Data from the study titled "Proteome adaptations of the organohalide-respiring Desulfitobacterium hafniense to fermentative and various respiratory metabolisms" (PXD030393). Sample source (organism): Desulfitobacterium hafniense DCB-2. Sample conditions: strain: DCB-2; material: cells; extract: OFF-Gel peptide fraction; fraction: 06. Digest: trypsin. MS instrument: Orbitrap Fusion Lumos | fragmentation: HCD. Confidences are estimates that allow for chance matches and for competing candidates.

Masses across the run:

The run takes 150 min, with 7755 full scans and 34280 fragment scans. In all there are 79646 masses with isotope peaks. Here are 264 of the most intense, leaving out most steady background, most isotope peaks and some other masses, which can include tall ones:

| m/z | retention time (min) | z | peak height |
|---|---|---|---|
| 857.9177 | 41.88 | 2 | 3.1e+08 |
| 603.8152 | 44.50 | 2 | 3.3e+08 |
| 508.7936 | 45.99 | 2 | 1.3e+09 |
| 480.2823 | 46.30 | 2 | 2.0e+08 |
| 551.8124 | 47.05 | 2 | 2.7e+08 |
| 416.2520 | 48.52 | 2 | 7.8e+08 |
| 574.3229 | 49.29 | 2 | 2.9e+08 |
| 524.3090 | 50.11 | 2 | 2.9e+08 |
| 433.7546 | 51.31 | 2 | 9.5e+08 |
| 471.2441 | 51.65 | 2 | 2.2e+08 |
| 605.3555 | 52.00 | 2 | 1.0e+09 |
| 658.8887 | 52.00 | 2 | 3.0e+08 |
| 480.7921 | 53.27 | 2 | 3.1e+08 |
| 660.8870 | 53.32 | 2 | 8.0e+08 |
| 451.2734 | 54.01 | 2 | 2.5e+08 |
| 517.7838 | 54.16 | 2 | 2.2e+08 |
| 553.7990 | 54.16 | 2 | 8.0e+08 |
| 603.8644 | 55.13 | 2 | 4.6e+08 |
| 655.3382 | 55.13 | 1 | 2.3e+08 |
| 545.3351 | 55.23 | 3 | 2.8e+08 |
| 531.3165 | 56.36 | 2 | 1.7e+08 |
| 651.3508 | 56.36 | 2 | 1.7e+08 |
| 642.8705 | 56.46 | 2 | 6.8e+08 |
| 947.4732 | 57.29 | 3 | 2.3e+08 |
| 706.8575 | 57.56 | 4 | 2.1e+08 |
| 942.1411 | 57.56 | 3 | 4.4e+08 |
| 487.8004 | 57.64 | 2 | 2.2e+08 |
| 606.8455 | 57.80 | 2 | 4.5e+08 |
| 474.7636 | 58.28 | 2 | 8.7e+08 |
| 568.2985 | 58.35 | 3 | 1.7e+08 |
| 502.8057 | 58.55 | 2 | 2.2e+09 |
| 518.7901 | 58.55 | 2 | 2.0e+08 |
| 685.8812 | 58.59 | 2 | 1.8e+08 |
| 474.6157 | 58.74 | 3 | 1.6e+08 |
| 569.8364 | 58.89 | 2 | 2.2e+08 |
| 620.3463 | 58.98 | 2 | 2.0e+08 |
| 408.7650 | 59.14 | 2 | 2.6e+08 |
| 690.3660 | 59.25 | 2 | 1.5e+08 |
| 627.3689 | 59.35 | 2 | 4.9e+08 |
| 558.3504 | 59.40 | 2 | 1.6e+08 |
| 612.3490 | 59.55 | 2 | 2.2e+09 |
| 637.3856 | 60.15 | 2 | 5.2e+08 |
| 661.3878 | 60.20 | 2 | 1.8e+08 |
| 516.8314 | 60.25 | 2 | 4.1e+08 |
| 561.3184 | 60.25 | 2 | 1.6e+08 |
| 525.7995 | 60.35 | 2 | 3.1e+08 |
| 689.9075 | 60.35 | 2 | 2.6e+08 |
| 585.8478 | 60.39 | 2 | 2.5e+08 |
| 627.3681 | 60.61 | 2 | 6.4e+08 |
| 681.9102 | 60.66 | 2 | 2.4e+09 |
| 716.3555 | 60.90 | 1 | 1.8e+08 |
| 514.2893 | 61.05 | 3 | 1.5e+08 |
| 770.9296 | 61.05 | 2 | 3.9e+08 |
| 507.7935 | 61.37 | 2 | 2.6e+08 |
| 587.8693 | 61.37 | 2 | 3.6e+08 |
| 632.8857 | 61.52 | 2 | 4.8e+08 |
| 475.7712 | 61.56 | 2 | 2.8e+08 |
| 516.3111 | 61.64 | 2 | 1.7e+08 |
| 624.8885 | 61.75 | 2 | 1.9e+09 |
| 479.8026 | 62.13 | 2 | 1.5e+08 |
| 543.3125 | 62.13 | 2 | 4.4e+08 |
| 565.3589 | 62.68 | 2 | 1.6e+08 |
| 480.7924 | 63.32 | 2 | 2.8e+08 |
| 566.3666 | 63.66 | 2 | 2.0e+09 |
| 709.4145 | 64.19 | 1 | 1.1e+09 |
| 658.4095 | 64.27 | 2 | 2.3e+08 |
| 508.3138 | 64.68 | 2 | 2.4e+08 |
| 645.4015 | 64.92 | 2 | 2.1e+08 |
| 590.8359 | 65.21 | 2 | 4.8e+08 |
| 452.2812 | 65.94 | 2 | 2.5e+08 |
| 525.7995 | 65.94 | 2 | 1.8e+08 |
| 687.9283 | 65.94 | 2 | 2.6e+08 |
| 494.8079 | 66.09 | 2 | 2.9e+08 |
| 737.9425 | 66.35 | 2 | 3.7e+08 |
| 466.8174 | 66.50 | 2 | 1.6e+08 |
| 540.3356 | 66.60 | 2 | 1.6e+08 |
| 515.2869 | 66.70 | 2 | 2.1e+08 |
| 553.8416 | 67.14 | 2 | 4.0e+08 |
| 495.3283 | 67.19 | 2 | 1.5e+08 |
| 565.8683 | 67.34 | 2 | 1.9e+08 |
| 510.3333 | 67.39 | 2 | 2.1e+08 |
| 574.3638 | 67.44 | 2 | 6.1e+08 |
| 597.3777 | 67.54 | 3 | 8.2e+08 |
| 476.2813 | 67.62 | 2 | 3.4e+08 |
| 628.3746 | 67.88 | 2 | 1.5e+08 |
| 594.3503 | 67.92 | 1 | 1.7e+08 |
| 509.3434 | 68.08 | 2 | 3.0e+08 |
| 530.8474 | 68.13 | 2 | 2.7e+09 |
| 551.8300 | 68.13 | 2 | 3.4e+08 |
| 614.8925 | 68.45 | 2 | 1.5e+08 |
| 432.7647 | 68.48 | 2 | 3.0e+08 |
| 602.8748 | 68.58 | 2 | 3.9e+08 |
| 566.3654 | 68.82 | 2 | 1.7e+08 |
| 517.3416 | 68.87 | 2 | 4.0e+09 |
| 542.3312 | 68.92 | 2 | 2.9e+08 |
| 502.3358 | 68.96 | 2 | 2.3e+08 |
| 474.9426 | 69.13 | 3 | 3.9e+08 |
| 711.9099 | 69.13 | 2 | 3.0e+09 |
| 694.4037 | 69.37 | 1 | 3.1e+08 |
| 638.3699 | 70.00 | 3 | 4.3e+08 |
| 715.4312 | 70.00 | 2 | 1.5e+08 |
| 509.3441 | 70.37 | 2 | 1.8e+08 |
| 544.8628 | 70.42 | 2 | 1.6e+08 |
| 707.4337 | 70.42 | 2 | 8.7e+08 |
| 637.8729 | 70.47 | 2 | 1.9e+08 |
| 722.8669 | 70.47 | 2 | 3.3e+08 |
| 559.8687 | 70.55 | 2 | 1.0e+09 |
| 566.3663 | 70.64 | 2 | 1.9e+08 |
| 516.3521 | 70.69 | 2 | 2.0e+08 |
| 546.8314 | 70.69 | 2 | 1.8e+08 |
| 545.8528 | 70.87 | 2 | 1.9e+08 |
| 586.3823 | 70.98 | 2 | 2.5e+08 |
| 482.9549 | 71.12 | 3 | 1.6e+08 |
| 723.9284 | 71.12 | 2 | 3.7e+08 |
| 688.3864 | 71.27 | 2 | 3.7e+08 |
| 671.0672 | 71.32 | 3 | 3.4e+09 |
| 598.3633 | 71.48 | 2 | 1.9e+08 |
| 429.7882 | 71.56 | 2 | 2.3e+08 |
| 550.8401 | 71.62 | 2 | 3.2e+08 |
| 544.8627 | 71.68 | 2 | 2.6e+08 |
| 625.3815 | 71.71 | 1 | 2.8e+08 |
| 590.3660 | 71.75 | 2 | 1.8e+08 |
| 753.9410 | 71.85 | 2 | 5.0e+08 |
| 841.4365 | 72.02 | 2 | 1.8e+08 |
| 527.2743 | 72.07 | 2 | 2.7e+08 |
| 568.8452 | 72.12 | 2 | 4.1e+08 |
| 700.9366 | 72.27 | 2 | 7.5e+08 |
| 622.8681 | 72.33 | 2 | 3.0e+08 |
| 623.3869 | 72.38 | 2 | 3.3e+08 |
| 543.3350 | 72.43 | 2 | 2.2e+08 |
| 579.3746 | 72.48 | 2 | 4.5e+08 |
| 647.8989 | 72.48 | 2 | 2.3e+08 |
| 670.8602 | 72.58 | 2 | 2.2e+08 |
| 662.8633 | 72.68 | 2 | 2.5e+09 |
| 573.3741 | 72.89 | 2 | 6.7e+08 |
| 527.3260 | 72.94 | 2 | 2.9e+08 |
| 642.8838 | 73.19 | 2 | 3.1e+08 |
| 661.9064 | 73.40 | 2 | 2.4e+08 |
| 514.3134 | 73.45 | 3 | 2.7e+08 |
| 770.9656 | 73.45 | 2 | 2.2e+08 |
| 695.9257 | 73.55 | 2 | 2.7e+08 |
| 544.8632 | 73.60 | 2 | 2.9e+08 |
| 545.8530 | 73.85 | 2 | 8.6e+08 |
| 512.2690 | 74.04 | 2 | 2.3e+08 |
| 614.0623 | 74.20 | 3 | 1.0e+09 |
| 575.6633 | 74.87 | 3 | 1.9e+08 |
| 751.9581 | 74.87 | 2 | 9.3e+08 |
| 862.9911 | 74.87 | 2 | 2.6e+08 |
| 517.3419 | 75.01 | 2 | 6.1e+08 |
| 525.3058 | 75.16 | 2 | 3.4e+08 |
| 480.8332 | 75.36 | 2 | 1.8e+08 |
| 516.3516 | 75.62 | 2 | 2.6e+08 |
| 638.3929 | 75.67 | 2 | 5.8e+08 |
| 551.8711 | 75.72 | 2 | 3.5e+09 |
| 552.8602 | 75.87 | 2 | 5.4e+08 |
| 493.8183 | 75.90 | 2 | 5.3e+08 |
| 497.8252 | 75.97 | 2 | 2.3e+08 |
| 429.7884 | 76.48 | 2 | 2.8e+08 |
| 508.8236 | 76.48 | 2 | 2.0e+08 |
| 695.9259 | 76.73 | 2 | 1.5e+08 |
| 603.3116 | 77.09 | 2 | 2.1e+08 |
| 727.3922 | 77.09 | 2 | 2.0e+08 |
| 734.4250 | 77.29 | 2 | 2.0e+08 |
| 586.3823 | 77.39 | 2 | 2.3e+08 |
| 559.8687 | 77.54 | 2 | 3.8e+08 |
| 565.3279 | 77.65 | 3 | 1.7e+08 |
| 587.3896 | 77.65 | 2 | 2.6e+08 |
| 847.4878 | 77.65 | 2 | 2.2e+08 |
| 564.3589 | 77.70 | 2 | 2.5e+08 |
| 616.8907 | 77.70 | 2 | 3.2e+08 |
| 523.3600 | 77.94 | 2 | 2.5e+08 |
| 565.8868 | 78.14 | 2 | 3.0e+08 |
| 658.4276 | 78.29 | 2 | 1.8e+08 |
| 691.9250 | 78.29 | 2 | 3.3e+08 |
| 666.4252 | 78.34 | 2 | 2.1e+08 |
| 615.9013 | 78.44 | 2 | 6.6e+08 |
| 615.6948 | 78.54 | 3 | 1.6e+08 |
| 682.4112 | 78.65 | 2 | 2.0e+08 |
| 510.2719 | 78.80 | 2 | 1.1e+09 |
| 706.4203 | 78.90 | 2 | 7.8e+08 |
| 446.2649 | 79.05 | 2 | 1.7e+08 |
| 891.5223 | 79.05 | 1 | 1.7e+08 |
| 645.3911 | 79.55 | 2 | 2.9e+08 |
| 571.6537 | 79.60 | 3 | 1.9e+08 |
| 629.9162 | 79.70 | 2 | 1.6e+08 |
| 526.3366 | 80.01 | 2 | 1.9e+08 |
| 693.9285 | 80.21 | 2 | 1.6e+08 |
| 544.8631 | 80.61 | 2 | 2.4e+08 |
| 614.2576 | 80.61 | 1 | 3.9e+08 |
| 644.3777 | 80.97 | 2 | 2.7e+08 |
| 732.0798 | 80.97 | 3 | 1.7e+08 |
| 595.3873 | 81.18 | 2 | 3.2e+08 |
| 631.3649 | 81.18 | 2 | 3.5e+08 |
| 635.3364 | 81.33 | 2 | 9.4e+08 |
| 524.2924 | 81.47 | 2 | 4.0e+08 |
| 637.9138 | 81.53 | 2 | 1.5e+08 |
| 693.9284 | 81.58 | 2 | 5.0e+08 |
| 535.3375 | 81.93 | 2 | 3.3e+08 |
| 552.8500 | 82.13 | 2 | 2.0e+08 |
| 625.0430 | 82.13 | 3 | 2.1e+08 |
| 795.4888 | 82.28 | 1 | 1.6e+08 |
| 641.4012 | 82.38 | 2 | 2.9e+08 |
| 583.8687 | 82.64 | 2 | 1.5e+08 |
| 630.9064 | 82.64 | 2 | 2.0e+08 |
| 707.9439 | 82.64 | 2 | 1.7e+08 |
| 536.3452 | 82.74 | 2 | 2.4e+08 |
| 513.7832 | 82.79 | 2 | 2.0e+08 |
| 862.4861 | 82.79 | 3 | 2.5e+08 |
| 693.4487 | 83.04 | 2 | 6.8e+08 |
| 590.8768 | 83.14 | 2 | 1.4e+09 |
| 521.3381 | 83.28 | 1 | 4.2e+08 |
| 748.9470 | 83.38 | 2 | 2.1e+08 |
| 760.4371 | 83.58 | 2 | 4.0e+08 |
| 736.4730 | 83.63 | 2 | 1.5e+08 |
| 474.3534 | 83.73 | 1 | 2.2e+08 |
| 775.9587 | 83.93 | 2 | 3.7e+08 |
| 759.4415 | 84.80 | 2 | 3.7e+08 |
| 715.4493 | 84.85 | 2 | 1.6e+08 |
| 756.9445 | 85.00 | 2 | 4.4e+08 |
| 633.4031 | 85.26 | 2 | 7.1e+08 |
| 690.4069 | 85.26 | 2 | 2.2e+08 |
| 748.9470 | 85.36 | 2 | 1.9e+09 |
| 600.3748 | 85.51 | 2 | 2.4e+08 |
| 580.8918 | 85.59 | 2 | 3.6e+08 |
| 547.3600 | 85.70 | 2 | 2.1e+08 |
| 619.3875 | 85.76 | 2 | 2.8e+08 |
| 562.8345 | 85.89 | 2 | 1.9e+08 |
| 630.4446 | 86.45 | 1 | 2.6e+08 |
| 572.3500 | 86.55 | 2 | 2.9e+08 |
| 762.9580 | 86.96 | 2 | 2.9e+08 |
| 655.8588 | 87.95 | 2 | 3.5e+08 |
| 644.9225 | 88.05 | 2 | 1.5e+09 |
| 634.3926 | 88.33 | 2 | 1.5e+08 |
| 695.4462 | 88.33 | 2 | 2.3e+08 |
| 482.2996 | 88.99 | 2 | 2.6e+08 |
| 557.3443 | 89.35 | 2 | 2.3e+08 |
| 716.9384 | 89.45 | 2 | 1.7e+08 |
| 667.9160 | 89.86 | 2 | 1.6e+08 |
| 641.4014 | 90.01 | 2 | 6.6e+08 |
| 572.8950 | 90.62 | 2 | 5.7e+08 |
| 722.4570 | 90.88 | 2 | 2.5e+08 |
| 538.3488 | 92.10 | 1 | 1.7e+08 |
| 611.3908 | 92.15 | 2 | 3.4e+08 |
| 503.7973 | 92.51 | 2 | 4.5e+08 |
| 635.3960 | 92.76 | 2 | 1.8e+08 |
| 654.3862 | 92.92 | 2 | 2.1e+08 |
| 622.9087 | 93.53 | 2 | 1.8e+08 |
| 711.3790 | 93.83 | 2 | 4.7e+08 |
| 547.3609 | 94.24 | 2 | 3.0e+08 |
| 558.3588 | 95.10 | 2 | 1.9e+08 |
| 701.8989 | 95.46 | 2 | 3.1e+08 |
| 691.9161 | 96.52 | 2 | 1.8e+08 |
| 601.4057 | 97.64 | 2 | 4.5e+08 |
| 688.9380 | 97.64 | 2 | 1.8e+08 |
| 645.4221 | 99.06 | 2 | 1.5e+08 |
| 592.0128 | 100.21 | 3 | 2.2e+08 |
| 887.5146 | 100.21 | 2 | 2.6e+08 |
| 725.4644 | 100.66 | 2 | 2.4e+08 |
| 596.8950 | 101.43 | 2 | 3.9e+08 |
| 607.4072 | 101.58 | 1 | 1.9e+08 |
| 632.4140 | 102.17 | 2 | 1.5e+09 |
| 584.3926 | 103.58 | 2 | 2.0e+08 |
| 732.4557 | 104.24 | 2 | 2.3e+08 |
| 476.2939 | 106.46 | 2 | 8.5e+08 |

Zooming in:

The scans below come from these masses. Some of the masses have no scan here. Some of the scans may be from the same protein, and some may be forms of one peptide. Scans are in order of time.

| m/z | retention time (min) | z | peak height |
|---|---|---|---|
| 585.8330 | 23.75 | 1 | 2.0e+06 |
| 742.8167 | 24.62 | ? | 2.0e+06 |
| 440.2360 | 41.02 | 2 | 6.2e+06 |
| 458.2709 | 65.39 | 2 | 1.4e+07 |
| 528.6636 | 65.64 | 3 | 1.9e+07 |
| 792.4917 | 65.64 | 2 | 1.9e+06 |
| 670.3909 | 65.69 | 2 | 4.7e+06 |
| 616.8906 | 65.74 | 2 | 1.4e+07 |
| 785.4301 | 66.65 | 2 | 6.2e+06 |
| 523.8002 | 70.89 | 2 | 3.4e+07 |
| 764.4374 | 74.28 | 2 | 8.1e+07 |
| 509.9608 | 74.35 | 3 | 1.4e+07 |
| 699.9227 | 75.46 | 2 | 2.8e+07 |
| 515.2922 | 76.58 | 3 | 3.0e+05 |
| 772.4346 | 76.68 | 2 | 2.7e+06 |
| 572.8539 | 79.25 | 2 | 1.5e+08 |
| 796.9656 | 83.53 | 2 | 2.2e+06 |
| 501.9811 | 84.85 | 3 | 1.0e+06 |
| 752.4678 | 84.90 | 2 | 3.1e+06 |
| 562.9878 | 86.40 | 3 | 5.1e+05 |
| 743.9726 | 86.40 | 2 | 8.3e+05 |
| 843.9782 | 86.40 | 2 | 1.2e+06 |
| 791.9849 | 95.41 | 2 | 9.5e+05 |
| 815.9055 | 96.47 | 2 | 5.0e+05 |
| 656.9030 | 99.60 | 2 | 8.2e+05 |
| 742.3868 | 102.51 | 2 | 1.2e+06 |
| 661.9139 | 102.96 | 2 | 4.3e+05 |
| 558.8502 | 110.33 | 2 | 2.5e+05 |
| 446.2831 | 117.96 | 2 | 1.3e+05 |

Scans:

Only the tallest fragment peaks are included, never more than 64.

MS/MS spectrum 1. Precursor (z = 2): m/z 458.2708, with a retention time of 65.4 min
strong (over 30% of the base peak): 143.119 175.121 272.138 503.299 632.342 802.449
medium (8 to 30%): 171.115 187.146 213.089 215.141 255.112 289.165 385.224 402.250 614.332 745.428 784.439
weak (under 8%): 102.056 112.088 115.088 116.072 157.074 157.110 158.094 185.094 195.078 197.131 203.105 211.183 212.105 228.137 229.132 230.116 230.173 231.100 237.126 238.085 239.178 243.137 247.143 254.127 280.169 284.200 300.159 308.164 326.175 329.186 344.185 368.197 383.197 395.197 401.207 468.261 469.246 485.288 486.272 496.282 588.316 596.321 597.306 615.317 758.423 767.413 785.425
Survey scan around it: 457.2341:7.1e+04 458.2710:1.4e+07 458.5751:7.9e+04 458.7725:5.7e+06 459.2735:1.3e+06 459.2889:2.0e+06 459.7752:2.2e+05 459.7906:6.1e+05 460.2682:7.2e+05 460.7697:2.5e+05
Ion assignments: 175.121 (y1 +R); 289.165 (y2 +N); 402.250 (y3 +L); 503.299 (y4 +T); 632.342 (y5 +E); 745.428 (y6 +I); 802.449 (y7 +G); 171.115 (b2 +LG); 284.200 (b3 +I); 157.110 (y1-18); 158.094 (y1-17); 272.138 (y2-17); 385.224 (y3-17); 485.288 (y4-18); 486.272 (y4-17); 614.332 (y5-18); 615.317 (y5-17); 308.164 (y5-17^2); 784.439 (y7-18); 785.425 (y7-17); 496.282 (b5-18); 143.119 (a2); 187.146 (internal TL-28); 197.131 (internal TL-18); 203.105 (internal ET-28); 213.089 (internal ET-18); 215.141 (internal TL); 228.137 (internal LN); 231.100 (internal ET); 243.137 (internal IE); 300.159 (internal GIE); 326.175 (internal IET-18); 329.186 (internal TLN); 344.185 (internal IET); 401.207 (internal GIET); 102.056 (imm. E); 112.088 (imm. R-17)
Peptide matches:
- LGIETLNR [near certain]
Source protein: Carbon monoxide dehydrogenase (Dhaf_2798, B8FXA3)

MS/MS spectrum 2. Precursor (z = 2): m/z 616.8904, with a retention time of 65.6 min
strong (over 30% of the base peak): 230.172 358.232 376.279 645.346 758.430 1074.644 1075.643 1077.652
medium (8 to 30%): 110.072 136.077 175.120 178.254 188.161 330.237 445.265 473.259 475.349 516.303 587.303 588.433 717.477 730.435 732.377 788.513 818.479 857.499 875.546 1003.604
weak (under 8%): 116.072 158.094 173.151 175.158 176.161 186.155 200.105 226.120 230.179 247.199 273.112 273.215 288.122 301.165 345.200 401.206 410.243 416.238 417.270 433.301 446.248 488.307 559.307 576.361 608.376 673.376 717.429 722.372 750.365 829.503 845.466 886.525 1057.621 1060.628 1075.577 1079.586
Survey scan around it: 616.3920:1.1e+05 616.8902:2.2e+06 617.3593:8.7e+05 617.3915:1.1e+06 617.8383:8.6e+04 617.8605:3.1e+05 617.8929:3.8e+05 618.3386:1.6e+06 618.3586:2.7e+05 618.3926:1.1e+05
Ion assignments: 376.279 (y1 +K(+229.16)); 475.349 (y2 +V); 588.433 (y3 +L); 717.477 (y4 +E); 788.513 (y5 +A); 875.546 (y6 +S); 358.232 (b1 +(+229.16)-Q); 445.265 (b2 +S); 516.303 (b3 +A); 645.346 (b4 +E); 758.430 (b5 +L); 857.499 (b6 +V); 330.237 (a1); 417.270 (a2); 488.307 (a3); 730.435 (a5); 829.503 (a6); 608.376 (parent-17^2); 288.122 (internal SAE); 401.206 (internal SAEL); 230.172 (whole tag)
Peptide matches:
- (+229.16)-QSAELVK(+229.16) [near certain]
Source protein: TraB family protein (Dhaf_2666, B8FW80)

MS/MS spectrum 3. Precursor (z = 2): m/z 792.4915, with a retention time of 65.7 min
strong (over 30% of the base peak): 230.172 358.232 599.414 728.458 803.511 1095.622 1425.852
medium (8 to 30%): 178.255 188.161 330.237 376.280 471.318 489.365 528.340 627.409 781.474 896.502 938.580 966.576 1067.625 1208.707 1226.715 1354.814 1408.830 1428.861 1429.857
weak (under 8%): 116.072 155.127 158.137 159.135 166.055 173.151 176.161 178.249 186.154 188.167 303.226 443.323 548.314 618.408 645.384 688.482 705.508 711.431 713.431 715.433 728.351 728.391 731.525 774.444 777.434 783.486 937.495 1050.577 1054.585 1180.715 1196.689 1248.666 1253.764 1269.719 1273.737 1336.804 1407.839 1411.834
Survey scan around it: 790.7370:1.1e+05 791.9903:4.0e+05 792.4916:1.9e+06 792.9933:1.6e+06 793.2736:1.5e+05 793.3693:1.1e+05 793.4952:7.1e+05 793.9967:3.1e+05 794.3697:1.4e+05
Ion assignments: 376.280 (y1 +K(+229.16)); 489.365 (y2 +I); 618.408 (y3 +E); 781.474 (y4 +Y); 896.502 (y5 +D); 1253.764 (y6 +K(+229.16)); 688.482 (b2 +(+229.16)-TK(+229.16)); 803.511 (b3 +D); 966.576 (b4 +Y); 1095.622 (b5 +E); 548.314 (b5^2); 1208.707 (b6 +I); 303.226 (a1); 938.580 (a4); 1067.625 (a5); 1180.715 (a6); 783.486 (parent-18^2); 230.172 (whole tag)
Peptide matches:
- (+229.16)-TK(+229.16)DYEIK(+229.16) [near certain]
Source protein: Carbon monoxide dehydrogenase (Dhaf_2798, B8FXA3)

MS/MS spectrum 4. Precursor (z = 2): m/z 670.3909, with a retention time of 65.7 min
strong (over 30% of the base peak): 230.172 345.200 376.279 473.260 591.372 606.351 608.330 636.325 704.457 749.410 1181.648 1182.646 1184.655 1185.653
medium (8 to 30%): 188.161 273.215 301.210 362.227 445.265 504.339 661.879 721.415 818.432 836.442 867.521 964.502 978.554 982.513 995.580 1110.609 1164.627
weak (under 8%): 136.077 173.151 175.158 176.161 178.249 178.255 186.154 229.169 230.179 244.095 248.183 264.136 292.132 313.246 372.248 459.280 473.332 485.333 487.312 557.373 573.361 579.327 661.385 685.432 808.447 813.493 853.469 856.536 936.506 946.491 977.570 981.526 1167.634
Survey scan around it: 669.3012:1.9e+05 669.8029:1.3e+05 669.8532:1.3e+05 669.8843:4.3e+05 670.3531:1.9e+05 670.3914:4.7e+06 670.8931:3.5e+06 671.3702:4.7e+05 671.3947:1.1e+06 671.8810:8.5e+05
Ion assignments: 376.279 (y1 +K(+229.16)); 504.339 (y2 +Q); 591.372 (y3 +S); 704.457 (y4 +L); 867.521 (y5 +Y); 995.580 (y6 +Q); 345.200 (b1 +(+229.16)-D); 473.260 (b2 +Q); 636.325 (b3 +Y); 749.410 (b4 +L); 836.442 (b5 +S); 964.502 (b6 +Q); 487.312 (y2-17); 573.361 (y3-18); 977.570 (y6-18); 978.554 (y6-17); 818.432 (b5-18); 946.491 (b6-18); 445.265 (a2); 608.330 (a3); 721.415 (a4); 808.447 (a5); 936.506 (a6); 661.385 (parent-18^2); 661.879 (parent-17^2); 264.136 (internal QY-28); 292.132 (internal QY); 136.077 (imm. Y); 230.172 (whole tag)
Peptide matches:
- (+229.16)-DQYLSQK(+229.16) [near certain]
Source protein: TraB family protein (Dhaf_2666, B8FW80)

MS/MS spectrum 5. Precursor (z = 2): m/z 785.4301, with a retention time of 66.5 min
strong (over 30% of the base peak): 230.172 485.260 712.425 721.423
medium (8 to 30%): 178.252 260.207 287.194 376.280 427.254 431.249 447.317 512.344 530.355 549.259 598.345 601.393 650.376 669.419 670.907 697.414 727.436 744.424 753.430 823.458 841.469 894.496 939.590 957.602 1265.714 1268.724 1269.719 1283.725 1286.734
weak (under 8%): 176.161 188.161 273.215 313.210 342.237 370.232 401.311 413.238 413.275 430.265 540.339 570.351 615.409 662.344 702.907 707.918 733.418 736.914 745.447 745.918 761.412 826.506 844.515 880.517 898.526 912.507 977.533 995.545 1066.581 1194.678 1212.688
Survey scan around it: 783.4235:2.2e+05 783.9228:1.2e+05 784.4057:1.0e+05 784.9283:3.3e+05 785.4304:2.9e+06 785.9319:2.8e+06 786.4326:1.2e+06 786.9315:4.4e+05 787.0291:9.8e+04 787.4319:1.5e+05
Ion assignments: 376.280 (y1 +K(+229.16)); 447.317 (y2 +A); 287.194 (b1 +(+229.16)-G); 549.259 (b3 +M(+15.99)D); 662.344 (b4 +L); 761.412 (b5 +V); 370.232 (b2-64); 485.260 (b3-64); 598.345 (b4-64); 697.414 (b5-64); 733.418 (a5); 753.430 (parent-64^2); 230.172 (whole tag)
Peptide matches:
- (+229.16)-GM(+15.99)DLVQAM(+31.99)AK(+229.16) [toss-up]
Source protein: Carbon monoxide dehydrogenase (Dhaf_2798, B8FXA3), if the peptide is right

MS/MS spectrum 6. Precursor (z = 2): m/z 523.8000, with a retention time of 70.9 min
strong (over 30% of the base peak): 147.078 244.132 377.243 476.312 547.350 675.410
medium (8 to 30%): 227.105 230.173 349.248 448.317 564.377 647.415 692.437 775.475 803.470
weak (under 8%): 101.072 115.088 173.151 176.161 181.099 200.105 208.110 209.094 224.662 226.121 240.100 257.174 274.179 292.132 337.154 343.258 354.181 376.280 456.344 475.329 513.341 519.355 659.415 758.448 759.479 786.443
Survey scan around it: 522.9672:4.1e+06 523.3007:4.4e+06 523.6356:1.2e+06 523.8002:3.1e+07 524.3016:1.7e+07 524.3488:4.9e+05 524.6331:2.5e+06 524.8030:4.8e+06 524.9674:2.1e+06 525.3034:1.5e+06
Ion assignments: 147.078 (y1 +Q); 244.132 (y2 +P); 377.243 (b1 +(+229.16)-F); 476.312 (b2 +V); 547.350 (b3 +A); 675.410 (b4 +Q); 803.470 (b5 +Q); 226.121 (y2-18); 227.105 (y2-17); 354.181 (y3-18); 786.443 (b5-17); 349.248 (a1); 448.317 (a2); 519.355 (a3); 647.415 (a4); 775.475 (a5); 200.105 (internal AQ); 101.072 (imm. Q); 230.173 (whole tag)
Peptide matches:
- (+229.16)-FVAQQPQ [near certain]
Source protein: Carbon monoxide dehydrogenase (Dhaf_2798, B8FXA3)

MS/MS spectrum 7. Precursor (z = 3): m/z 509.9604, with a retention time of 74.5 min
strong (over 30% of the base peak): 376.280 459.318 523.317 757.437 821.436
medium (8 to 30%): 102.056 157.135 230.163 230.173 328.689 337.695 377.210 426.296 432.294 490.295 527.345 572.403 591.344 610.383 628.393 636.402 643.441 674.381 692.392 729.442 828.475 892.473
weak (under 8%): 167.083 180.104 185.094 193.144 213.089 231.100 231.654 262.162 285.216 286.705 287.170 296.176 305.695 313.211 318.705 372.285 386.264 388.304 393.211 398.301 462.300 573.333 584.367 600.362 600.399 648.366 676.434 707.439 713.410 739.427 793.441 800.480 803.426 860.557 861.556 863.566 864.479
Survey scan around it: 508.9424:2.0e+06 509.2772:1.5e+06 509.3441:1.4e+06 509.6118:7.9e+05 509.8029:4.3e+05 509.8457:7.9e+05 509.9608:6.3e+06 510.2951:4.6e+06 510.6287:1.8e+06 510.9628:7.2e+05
Ion assignments: 376.280 (y1 +K(+229.16)); 523.317 (y2 +M(+15.99)); 262.162 (y2^2); 636.402 (y3 +I); 318.705 (y3^2); 707.439 (y4 +A); 377.210 (b1 +(+229.16)-M(+15.99)); 490.295 (b2 +I); 591.344 (b3 +T); 692.392 (b4 +T); 821.436 (b5 +E); 892.473 (b6 +A); 459.318 (y2-64); 230.163 (y2-64^2); 572.403 (y3-64); 286.705 (y3-64^2); 643.441 (y4-64); 426.296 (b2-64); 527.345 (b3-64); 573.333 (b3-18); 628.393 (b4-64); 674.381 (b4-18); 757.437 (b5-64); 803.426 (b5-18); 828.475 (b6-64); 462.300 (a2); 793.441 (a5); 864.479 (a6); 102.056 (imm. E); 230.173 (whole tag)
Peptide matches:
- (+229.16)-M(+15.99)ITTEAIM(+15.99)K(+229.16) [near certain]
Source protein: Carbon monoxide dehydrogenase (Dhaf_2798, B8FXA3)

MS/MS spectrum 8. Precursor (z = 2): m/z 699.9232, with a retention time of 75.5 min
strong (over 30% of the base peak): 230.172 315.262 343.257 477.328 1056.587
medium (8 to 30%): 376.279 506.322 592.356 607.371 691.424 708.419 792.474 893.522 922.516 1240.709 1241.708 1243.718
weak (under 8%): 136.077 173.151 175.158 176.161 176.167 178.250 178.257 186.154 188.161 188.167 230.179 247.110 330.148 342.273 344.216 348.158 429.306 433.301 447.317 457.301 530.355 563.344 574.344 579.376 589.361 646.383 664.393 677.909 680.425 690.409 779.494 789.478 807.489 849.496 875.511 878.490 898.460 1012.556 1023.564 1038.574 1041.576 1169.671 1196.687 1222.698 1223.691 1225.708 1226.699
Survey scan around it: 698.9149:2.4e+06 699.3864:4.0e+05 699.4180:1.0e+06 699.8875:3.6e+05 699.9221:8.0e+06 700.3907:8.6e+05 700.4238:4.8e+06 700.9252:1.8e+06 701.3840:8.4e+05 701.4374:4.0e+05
Ion assignments: 376.279 (y1 +K(+229.16)); 477.328 (y2 +T); 592.356 (y3 +D); 691.424 (y4 +V); 792.474 (y5 +T); 893.522 (y6 +T); 1056.587 (y7 +Y); 343.257 (b1 +(+229.16)-I); 506.322 (b2 +Y); 607.371 (b3 +T); 708.419 (b4 +T); 807.489 (b5 +V); 922.516 (b6 +D); 1023.564 (b7 +T); 574.344 (y3-18); 875.511 (y6-18); 1038.574 (y7-18); 589.361 (b3-18); 690.409 (b4-18); 789.478 (b5-18); 315.262 (a1); 579.376 (a3); 680.425 (a4); 779.494 (a5); 136.077 (imm. Y); 230.172 (whole tag)
Peptide matches:
- (+229.16)-IYTTVDTK(+229.16) [near certain]
Source protein: Penicillin-binding protein 1A (Dhaf_0235, B8G0N4)

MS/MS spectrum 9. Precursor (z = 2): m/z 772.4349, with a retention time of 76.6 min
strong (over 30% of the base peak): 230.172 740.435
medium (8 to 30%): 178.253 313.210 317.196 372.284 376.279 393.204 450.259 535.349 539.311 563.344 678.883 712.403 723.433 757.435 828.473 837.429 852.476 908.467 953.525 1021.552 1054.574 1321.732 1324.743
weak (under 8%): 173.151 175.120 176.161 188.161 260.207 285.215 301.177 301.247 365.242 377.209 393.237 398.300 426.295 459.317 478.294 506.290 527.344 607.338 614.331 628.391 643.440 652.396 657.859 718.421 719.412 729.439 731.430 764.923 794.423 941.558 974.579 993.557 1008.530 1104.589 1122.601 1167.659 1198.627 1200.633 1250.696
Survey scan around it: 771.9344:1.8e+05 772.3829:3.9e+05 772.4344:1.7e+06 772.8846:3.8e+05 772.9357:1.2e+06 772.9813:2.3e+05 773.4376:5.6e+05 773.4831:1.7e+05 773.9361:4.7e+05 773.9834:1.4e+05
Compared with scan 7, this peptide measures about 16.00 Da heavier. The peaks in common include that scan's b1 and y1. Shifted by that mass: scan 7's y2 to 539.311, y3 to 652.396, y4 to 723.433.
Ion assignments: 376.279 (y1 +K(+229.16)); 539.311 (y2 +M(+31.99)); 652.396 (y3 +I); 723.433 (y4 +A); 852.476 (y5 +E); 953.525 (y6 +T); 1054.574 (y7 +T); 1167.659 (y8 +I); 377.209 (b1 +(+229.16)-M(+15.99)); 426.295 (b2-64); 527.344 (b3-64); 628.391 (b4-64); 757.435 (b5-64); 828.473 (b6-64); 941.558 (b7-64); 1104.589 (b8-64); 563.344 (a3); 740.435 (parent-64^2); 230.172 (whole tag)
Peptide matches:
- (+229.16)-M(+15.99)ITTEAIM(+31.99)K(+229.16) [very likely]
Source protein: Carbon monoxide dehydrogenase (Dhaf_2798, B8FXA3)

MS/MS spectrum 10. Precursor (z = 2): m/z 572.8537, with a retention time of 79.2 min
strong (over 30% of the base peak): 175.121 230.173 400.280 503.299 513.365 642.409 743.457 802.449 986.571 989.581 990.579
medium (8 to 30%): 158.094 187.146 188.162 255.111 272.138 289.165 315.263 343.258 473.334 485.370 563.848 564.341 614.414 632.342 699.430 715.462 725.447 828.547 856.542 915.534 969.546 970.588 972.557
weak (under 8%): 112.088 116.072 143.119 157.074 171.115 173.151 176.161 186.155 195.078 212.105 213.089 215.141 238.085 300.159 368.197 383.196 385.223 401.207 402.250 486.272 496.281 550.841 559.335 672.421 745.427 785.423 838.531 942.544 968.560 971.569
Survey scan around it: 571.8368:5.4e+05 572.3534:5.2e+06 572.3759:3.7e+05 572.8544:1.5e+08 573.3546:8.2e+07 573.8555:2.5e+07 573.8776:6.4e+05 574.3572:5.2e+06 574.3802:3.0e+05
Against scan 1, this peptide measures about 229.17 Da heavier. Recurring here: that scan's y1, y2, y3, y4, y5, y6 and y7. Moved by the same mass: scan 1's b2 to 400.280, b3 to 513.365.
Ion assignments: 175.121 (y1 +R); 289.165 (y2 +N); 402.250 (y3 +L); 503.299 (y4 +T); 632.342 (y5 +E); 745.427 (y6 +I); 802.449 (y7 +G); 343.258 (b1 +(+229.16)-L); 400.280 (b2 +G); 513.365 (b3 +I); 642.409 (b4 +E); 743.457 (b5 +T); 856.542 (b6 +L); 970.588 (b7 +N); 158.094 (y1-17); 272.138 (y2-17); 385.223 (y3-17); 486.272 (y4-17); 785.423 (y7-17); 725.447 (b5-18); 838.531 (b6-18); 315.263 (a1); 485.370 (a3); 614.414 (a4); 715.462 (a5); 828.547 (a6); 563.848 (parent-18^2); 564.341 (parent-17^2); 143.119 (internal GI-28); 171.115 (internal GI); 187.146 (internal TL-28); 215.141 (internal TL); 300.159 (internal GIE); 401.207 (internal GIET); 112.088 (imm. R-17); 230.173 (whole tag)
Peptide matches:
- (+229.16)-LGIETLNR [near certain]
Source protein: Carbon monoxide dehydrogenase (Dhaf_2798, B8FXA3)

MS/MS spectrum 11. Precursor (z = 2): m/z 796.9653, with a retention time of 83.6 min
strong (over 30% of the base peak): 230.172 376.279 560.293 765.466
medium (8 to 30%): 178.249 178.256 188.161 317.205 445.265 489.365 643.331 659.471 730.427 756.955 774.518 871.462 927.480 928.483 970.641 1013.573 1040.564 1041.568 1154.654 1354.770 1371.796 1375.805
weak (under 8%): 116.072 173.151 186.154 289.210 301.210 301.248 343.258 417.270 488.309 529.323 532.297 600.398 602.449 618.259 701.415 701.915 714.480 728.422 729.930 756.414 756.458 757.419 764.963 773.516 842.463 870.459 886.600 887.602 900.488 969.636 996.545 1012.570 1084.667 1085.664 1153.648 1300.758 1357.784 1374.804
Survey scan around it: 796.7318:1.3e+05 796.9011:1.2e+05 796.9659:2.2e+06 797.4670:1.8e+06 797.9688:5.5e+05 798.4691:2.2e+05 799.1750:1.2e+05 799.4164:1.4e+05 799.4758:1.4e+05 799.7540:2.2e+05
Ion assignments: 376.279 (y1 +K(+229.16)); 489.365 (y2 +L); 602.449 (y3 +I); 659.471 (y4 +G); 773.516 (y5 +N); 886.600 (y6 +L); 317.205 (b1 +(+229.16)-S); 445.265 (b2 +Q); 560.293 (b3 +D); 969.636 (y7-64); 1084.667 (y8-64); 643.331 (b4-64); 756.414 (b5-64); 870.459 (b6-64); 927.480 (b7-64); 1040.564 (b8-64); 1153.648 (b9-64); 289.210 (a1); 417.270 (a2); 532.297 (a3); 764.963 (parent-64^2); 230.172 (whole tag); 1085.664 (y8-64 iso1)
Peptide matches:
- (+229.16)-SQDM(+15.99)LNGILK(+229.16) [near certain]
Source protein: TraB family protein (Dhaf_2666, B8FW80)

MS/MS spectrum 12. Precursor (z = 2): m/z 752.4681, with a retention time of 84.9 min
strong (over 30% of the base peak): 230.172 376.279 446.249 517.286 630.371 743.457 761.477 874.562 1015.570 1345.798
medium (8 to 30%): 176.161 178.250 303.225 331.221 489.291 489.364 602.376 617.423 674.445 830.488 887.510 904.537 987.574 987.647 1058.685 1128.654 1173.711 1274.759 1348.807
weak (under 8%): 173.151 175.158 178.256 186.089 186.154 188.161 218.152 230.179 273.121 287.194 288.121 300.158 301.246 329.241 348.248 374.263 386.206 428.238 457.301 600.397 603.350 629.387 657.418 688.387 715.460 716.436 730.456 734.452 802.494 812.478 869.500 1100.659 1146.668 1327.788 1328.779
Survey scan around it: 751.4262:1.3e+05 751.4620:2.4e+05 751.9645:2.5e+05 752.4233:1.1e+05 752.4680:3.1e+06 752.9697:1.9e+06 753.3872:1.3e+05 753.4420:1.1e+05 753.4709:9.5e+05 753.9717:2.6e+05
Ion assignments: 376.279 (y1 +K(+229.16)); 489.364 (y2 +I); 617.423 (y3 +Q); 674.445 (y4 +G); 761.477 (y5 +S); 874.562 (y6 +L); 987.647 (y7 +I); 1058.685 (y8 +A); 1173.711 (y9 +D); 331.221 (b1 +(+229.16)-T); 446.249 (b2 +D); 517.286 (b3 +A); 630.371 (b4 +I); 743.457 (b5 +L); 830.488 (b6 +S); 887.510 (b7 +G); 1015.570 (b8 +Q); 1128.654 (b9 +I); 600.397 (y3-17); 657.418 (y4-17); 428.238 (b2-18); 812.478 (b6-18); 869.500 (b7-18); 303.225 (a1); 489.291 (a3); 602.376 (a4); 715.460 (a5); 802.494 (a6); 987.574 (a8); 1100.659 (a9); 186.089 (internal GQ); 273.121 (internal SGQ); 300.158 (internal DAI); 386.206 (internal LSGQ); 230.172 (whole tag)
Peptide matches:
- (+229.16)-TDAILSGQIK(+229.16) [near certain]
Source protein: Carbon monoxide dehydrogenase (Dhaf_2798, B8FXA3)

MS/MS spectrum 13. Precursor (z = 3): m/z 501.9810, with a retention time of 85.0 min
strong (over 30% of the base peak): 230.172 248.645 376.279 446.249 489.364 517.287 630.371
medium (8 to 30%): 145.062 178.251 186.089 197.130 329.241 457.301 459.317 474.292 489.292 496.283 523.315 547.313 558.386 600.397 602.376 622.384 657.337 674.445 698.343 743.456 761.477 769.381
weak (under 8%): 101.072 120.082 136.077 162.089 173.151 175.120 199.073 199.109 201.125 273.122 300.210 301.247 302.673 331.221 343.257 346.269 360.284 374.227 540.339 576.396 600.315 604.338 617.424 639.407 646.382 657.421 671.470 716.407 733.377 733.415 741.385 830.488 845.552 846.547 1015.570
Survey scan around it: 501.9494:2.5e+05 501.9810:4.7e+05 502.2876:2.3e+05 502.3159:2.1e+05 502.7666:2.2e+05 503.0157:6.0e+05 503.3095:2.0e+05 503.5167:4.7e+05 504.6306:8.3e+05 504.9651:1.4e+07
The same neutral mass as scan 12, in a different charge state and at about the same time. Recurring here: that scan's b5, b6, b8, y1, y2, y3, y4 and y5.
Ion assignments: 376.279 (y1 +K(+229.16)); 489.364 (y2 +I); 617.424 (y3 +Q); 674.445 (y4 +G); 761.477 (y5 +S); 331.221 (b1 +(+229.16)-T); 446.249 (b2 +D); 517.287 (b3 +A); 630.371 (b4 +I); 743.456 (b5 +L); 830.488 (b6 +S); 1015.570 (b8 +GQ); 600.397 (y3-17); 657.421 (y4-17); 489.292 (a3); 602.376 (a4); 145.062 (internal SG); 186.089 (internal GQ); 201.125 (internal LS); 273.122 (internal SGQ); 101.072 (imm. Q); 230.172 (whole tag)
Peptide matches:
- (+229.16)-TDAILSGQIK(+229.16) [near certain]
Source protein: Carbon monoxide dehydrogenase (Dhaf_2798, B8FXA3)

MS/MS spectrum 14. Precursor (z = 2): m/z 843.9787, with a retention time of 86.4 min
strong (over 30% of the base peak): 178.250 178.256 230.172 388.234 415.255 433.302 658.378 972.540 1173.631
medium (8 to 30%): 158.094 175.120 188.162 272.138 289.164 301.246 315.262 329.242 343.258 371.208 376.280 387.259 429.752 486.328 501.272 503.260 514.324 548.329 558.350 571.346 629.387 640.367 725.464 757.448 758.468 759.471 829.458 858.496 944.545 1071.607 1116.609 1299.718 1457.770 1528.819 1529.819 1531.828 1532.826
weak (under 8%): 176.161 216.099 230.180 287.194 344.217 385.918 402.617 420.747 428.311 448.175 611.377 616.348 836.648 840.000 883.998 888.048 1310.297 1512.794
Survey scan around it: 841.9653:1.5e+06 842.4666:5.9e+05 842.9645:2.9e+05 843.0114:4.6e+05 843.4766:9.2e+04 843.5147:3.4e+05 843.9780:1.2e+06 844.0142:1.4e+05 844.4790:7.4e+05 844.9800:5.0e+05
Ion assignments: 175.120 (y1 +R); 289.164 (y2 +N); 388.234 (y3 +V); 503.260 (y4 +D); 616.348 (y5 +L); 829.458 (y7 +NV); 1116.609 (y10 +SVT); 1173.631 (y11 +G); 287.194 (b1 +(+229.16)-G); 344.217 (b2 +G); 415.255 (b3 +A); 514.324 (b4 +V); 571.346 (b5 +G); 658.378 (b6 +S); 757.448 (b7 +V); 858.496 (b8 +T); 972.540 (b9 +N); 1071.607 (b10 +V); 1299.718 (b12 +LD); 158.094 (y1-17); 272.138 (y2-17); 371.208 (y3-17); 640.367 (b6-18); 387.259 (a3); 486.328 (a4); 944.545 (a9); 216.099 (internal TN); 230.172 (whole tag)
Peptide matches:
- (+229.16)-GGAVGSVTNVLDVNR [near certain]
Source protein: tRNA-specific adenosine deaminase (tadA, B8FXX4)

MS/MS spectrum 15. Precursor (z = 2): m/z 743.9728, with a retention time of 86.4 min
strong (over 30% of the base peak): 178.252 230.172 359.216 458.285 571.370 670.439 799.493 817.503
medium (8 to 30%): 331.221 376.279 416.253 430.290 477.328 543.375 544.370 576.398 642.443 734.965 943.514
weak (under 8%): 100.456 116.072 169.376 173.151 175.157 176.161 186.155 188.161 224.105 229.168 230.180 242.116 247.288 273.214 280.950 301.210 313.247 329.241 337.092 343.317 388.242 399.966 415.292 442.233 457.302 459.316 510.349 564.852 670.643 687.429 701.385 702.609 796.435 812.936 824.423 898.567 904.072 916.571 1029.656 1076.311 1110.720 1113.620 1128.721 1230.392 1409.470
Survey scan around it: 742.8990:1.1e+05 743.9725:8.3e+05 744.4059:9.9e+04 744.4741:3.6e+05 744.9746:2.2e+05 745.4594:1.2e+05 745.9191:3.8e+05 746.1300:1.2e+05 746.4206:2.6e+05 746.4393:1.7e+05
Ion assignments: 376.279 (y1 +K(+229.16)); 477.328 (y2 +T); 576.398 (y3 +V); 817.503 (y5 +P(+15.99)Q); 916.571 (y6 +V); 1029.656 (y7 +L); 1128.721 (y8 +V); 359.216 (b1 +(+229.16)-E); 458.285 (b2 +V); 571.370 (b3 +L); 670.439 (b4 +V); 459.316 (y2-18); 687.429 (y4-17); 799.493 (y5-18); 898.567 (y6-18); 1110.720 (y8-18); 331.221 (a1); 430.290 (a2); 543.375 (a3); 642.443 (a4); 734.965 (parent-18^2); 242.116 (internal P(+15.99)Q); 442.233 (internal P(+15.99)QVT); 230.172 (whole tag)
Peptide matches:
- (+229.16)-EVLVP(+15.99)QVTK(+229.16) [likely]
Source protein: Penicillin-binding protein 1A (Dhaf_0235, B8G0N4), if the peptide is right

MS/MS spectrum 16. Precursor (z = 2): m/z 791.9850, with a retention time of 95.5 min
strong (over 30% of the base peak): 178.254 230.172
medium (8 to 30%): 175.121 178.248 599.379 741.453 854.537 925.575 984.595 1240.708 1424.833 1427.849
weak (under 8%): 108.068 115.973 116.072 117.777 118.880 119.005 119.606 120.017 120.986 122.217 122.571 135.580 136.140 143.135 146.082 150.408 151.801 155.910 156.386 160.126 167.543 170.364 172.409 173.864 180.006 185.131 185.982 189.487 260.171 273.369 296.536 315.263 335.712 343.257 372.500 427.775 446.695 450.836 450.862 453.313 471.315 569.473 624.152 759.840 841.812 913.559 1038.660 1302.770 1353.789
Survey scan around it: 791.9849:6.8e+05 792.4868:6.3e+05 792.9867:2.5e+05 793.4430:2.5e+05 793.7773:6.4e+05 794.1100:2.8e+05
Ion assignments: 175.121 (y1 +R); 913.559 (y8); 984.595 (y9 +A); 1240.708 (y11 +QQ); 343.257 (b1 +(+229.16)-L); 471.315 (b2 +Q); 599.379 (b3 +Q); 741.453 (b5 +AA); 854.537 (b6 +L); 925.575 (b7 +A); 1038.660 (b8 +I); 315.263 (a1); 230.172 (whole tag)
Peptide matches:
- (+229.16)-LQQAALAIQLER [near certain]
Source protein: Penicillin-binding protein 1A (Dhaf_0235, B8G0N4)

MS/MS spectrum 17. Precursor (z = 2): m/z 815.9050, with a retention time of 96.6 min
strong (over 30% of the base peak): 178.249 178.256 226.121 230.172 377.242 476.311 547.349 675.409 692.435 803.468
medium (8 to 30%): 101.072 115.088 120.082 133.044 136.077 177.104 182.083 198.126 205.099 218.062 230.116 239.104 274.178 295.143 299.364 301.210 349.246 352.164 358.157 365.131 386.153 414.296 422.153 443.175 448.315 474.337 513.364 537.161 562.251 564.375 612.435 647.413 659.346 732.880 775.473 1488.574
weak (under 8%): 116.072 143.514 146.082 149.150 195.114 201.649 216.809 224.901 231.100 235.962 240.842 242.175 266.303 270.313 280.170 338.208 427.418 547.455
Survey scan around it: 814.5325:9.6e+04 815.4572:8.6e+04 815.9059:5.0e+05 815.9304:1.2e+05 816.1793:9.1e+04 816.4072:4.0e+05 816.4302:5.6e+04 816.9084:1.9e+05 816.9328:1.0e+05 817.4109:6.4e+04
Compared with scan 6, this peptide measures about 584.21 Da heavier. Recurring here: that scan's b1, b2, b3, b4 and b5.
Ion assignments: 182.083 (y1 +Y); 239.104 (y2 +G); 377.242 (b1 +(+229.16)-F); 476.311 (b2 +V); 547.349 (b3 +A); 675.409 (b4 +Q); 803.468 (b5 +Q); 349.246 (a1); 448.315 (a2); 647.413 (a4); 775.473 (a5); 177.104 (internal GF-28); 198.126 (internal QP-28); 205.099 (internal GF); 218.062 (internal C(+57.02)G); 226.121 (internal QP); 365.131 (internal C(+57.02)GF); 386.153 (internal PQC(+57.02)); 422.153 (internal C(+57.02)GFG); 443.175 (internal PQC(+57.02)G); 101.072 (imm. Q); 120.082 (imm. F); 133.044 (imm. C(cam)); 136.077 (imm. Y); 230.172 (whole tag)
Peptide matches:
- (+229.16)-FVAQQPQC(+57.02)GFGY [near certain]
Source protein: Carbon monoxide dehydrogenase (Dhaf_2798, B8FXA3)

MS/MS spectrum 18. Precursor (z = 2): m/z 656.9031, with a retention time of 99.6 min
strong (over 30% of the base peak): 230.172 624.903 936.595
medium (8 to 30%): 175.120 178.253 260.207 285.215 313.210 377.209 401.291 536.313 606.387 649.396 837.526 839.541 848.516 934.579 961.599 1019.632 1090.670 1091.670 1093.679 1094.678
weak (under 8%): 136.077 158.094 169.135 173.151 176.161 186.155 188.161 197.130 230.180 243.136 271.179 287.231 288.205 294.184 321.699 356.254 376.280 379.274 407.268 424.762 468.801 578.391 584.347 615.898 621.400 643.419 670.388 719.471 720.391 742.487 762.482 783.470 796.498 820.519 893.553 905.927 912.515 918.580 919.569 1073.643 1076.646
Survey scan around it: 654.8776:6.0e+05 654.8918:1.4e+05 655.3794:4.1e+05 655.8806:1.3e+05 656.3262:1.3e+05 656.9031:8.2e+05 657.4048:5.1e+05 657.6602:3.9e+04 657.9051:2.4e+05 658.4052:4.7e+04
Ion assignments: 175.120 (y1 +R); 288.205 (y2 +I); 401.291 (y3 +L); 643.419 (y5 +LE); 742.487 (y6 +V); 839.541 (y7 +P); 936.595 (y8 +P); 468.801 (y8^2); 377.209 (b1 +(+229.16)-M(+15.99)); 670.388 (b4 +PPV); 783.470 (b5 +L); 912.515 (b6 +E); 158.094 (y1-17); 271.179 (y2-17); 313.210 (y5-18^2); 918.580 (y8-18); 919.569 (y8-17); 606.387 (b4-64); 719.471 (b5-64); 848.516 (b6-64); 961.599 (b7-64); 624.903 (parent-64^2); 294.184 (internal PPV); 407.268 (internal PPVL); 536.313 (internal PPVLE); 649.396 (internal PPVLEL); 230.172 (whole tag)
Peptide matches:
- (+229.16)-M(+15.99)PPVLELIR [near certain]
Source protein: Cysteine-rich domain-containing protein (Dhaf_2911, B8FYL1)

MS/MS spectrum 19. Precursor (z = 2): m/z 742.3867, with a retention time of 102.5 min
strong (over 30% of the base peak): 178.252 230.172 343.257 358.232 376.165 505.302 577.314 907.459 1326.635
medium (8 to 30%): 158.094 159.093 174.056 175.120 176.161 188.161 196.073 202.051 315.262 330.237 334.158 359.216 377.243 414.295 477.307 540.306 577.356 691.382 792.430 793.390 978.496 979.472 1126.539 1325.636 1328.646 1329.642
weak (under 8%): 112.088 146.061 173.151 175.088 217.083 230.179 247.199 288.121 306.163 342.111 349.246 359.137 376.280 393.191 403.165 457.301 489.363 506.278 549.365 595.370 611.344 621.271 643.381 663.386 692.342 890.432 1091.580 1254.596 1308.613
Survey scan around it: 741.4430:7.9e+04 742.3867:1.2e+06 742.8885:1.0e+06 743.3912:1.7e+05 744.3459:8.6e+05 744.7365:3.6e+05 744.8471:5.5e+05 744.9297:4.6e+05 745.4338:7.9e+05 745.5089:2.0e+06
Ion assignments: nothing assigned
Peptide matches: unassigned

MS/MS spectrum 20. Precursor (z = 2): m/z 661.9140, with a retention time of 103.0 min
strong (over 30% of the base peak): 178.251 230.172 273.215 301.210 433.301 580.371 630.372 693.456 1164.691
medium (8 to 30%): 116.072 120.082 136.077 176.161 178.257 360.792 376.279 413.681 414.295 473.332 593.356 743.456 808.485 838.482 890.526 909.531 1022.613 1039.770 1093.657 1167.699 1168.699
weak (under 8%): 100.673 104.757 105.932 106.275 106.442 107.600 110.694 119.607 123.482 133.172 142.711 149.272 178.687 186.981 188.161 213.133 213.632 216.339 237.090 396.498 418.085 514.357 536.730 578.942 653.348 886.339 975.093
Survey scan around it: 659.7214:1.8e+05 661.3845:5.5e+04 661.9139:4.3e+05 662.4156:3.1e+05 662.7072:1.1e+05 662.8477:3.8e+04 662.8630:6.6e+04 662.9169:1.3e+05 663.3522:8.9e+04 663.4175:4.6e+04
Ion assignments: 376.279 (y1 +K(+229.16)); 433.301 (y2 +G); 580.371 (y3 +F); 693.456 (y4 +I); 808.485 (y5 +D); 909.531 (y6 +T); 1022.613 (y7 +L); 301.210 (b1 +(+229.16)-A); 414.295 (b2 +L); 630.372 (b4 +TD); 743.456 (b5 +I); 890.526 (b6 +F); 273.215 (a1); 120.082 (imm. F); 230.172 (whole tag)
Peptide matches:
- (+229.16)-ALTDIFGK(+229.16) [near certain]
Source protein: Carbon monoxide dehydrogenase (Dhaf_2798, B8FXA3)

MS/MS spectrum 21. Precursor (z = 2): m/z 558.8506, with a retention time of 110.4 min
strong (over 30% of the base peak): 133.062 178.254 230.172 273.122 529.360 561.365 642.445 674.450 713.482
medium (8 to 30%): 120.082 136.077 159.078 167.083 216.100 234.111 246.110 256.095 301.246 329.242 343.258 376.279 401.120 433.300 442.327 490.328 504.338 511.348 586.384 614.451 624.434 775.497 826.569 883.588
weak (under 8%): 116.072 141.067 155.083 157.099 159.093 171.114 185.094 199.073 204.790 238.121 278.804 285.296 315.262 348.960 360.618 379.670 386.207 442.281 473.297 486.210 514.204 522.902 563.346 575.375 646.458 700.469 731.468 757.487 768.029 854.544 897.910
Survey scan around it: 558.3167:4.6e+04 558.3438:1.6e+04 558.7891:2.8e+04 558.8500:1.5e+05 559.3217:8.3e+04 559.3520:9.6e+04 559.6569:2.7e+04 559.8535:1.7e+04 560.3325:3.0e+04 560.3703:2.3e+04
Ion assignments: 133.062 (y1 +N); 234.111 (y2 +T); 329.242 (b1 +(+229.16)-V); 442.327 (b2 +L); 529.360 (b3 +S); 642.445 (b4 +L); 713.482 (b5 +A); 826.569 (b6 +L); 883.588 (b7 +G); 216.100 (y2-18); 273.122 (y3-18); 386.207 (y4-18); 511.348 (b3-18); 624.434 (b4-18); 301.246 (a1); 614.451 (a4); 141.067 (internal GT-18); 159.078 (internal GT); 171.114 (internal LG); 230.172 (whole tag)
Peptide matches:
- (+229.16)-VLSLALGTN [near certain]
Source protein: Penicillin-binding protein 1A (Dhaf_0235, B8G0N4)

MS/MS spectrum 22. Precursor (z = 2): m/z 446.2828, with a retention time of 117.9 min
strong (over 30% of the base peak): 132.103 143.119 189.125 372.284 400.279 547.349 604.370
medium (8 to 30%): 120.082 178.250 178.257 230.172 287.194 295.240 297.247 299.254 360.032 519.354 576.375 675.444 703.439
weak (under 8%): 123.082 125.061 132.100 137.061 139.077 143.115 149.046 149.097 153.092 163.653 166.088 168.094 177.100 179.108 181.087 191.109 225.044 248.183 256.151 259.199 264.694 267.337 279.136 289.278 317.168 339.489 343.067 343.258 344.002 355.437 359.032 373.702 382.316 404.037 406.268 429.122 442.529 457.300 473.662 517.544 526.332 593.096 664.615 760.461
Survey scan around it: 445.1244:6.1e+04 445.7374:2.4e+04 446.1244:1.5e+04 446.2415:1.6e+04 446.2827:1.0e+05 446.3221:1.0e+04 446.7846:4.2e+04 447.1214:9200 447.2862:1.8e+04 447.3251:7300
Ion assignments: 132.103 (y1 +L); 189.125 (y2 +G); 287.194 (b1 +(+229.16)-G); 400.279 (b2 +I); 547.349 (b3 +F); 604.370 (b4 +G); 703.439 (b5 +V); 760.461 (b6 +G); 259.199 (a1); 372.284 (a2); 519.354 (a3); 576.375 (a4); 675.444 (a5); 120.082 (imm. F); 230.172 (whole tag)
Peptide matches:
- (+229.16)-GIFGVGL [toss-up]
- (+229.16)-GLFGVGL [long shot]
These differ only by I and L, which have the same mass.
Source protein: Probable peptidoglycan glycosyltransferase FtsW (Dhaf_3384, B8G2Q2), if the peptide is right

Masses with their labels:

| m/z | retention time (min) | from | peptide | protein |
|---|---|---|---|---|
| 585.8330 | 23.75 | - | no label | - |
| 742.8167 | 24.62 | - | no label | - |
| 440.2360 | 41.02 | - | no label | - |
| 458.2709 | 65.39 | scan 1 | LGIETLNR | Carbon monoxide dehydrogenase (B8FXA3) |
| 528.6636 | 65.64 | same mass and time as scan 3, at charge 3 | (+229.16)-TK(+229.16)DYEIK(+229.16) | Carbon monoxide dehydrogenase (B8FXA3) |
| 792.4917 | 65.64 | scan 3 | (+229.16)-TK(+229.16)DYEIK(+229.16) | Carbon monoxide dehydrogenase (B8FXA3) |
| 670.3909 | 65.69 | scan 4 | (+229.16)-DQYLSQK(+229.16) | TraB family protein (B8FW80) |
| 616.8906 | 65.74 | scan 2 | (+229.16)-QSAELVK(+229.16) | TraB family protein (B8FW80) |
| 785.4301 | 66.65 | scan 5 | (+229.16)-GM(+15.99)DLVQAM(+31.99)AK(+229.16) (only a guess) | Carbon monoxide dehydrogenase (B8FXA3), if the peptide is right |
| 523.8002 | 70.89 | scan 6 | (+229.16)-FVAQQPQ | Carbon monoxide dehydrogenase (B8FXA3) |
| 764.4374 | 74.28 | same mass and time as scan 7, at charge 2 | (+229.16)-M(+15.99)ITTEAIM(+15.99)K(+229.16) | Carbon monoxide dehydrogenase (B8FXA3) |
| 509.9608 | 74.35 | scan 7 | (+229.16)-M(+15.99)ITTEAIM(+15.99)K(+229.16) | Carbon monoxide dehydrogenase (B8FXA3) |
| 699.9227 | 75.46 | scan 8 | (+229.16)-IYTTVDTK(+229.16) | Penicillin-binding protein 1A (B8G0N4) |
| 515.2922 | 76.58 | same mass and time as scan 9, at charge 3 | (+229.16)-M(+15.99)ITTEAIM(+31.99)K(+229.16) | Carbon monoxide dehydrogenase (B8FXA3) |
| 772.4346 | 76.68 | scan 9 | (+229.16)-M(+15.99)ITTEAIM(+31.99)K(+229.16) | Carbon monoxide dehydrogenase (B8FXA3) |
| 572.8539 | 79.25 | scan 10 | (+229.16)-LGIETLNR | Carbon monoxide dehydrogenase (B8FXA3) |
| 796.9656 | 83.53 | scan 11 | (+229.16)-SQDM(+15.99)LNGILK(+229.16) | TraB family protein (B8FW80) |
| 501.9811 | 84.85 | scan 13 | (+229.16)-TDAILSGQIK(+229.16) | Carbon monoxide dehydrogenase (B8FXA3) |
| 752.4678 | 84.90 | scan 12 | (+229.16)-TDAILSGQIK(+229.16) | Carbon monoxide dehydrogenase (B8FXA3) |
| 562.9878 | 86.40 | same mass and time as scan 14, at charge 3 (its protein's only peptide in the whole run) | (+229.16)-GGAVGSVTNVLDVNR | tadA (rests on one peptide) |
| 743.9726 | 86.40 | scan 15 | (+229.16)-EVLVP(+15.99)QVTK(+229.16) (uncertain) | Penicillin-binding protein 1A (B8G0N4), if the peptide is right |
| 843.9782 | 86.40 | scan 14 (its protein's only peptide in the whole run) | (+229.16)-GGAVGSVTNVLDVNR | tadA (rests on one peptide) |
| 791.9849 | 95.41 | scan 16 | (+229.16)-LQQAALAIQLER | Penicillin-binding protein 1A (B8G0N4) |
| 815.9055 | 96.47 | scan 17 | (+229.16)-FVAQQPQC(+57.02)GFGY | Carbon monoxide dehydrogenase (B8FXA3) |
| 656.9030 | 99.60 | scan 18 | (+229.16)-M(+15.99)PPVLELIR | Cysteine-rich domain-containing protein (B8FYL1) |
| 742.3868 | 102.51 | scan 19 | no label | - |
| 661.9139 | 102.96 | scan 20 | (+229.16)-ALTDIFGK(+229.16) | Carbon monoxide dehydrogenase (B8FXA3) |
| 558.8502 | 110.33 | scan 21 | (+229.16)-VLSLALGTN | Penicillin-binding protein 1A (B8G0N4) |
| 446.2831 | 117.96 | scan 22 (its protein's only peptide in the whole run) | (+229.16)-GIFGVGL (uncertain) | Probable peptidoglycan glycosyltransferase FtsW (B8G2Q2), if the peptide is right (rests on one peptide) |

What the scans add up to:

- Scans 1, 3, 6, 7, 9, 10, 12, 13, 17 and 20: 7 peptides of Carbon monoxide dehydrogenase (Dhaf_2798, B8FXA3). These scans cover residues 52-63, 132-138, 150-157, 370-378, 432-439 and 450-459 of its 672 residues. Scan 5 may belong here too.
- Scans 2, 4 and 11: 3 peptides of TraB family protein (Dhaf_2666, B8FW80). These scans cover residues 29-35, 170-179 and 197-203 of its 390 residues.
- Scans 8, 16 and 21: 3 peptides of Penicillin-binding protein 1A (Dhaf_0235, B8G0N4). These scans cover residues 162-173, 323-330 and 493-501 of its 880 residues. Scan 15 may belong here too.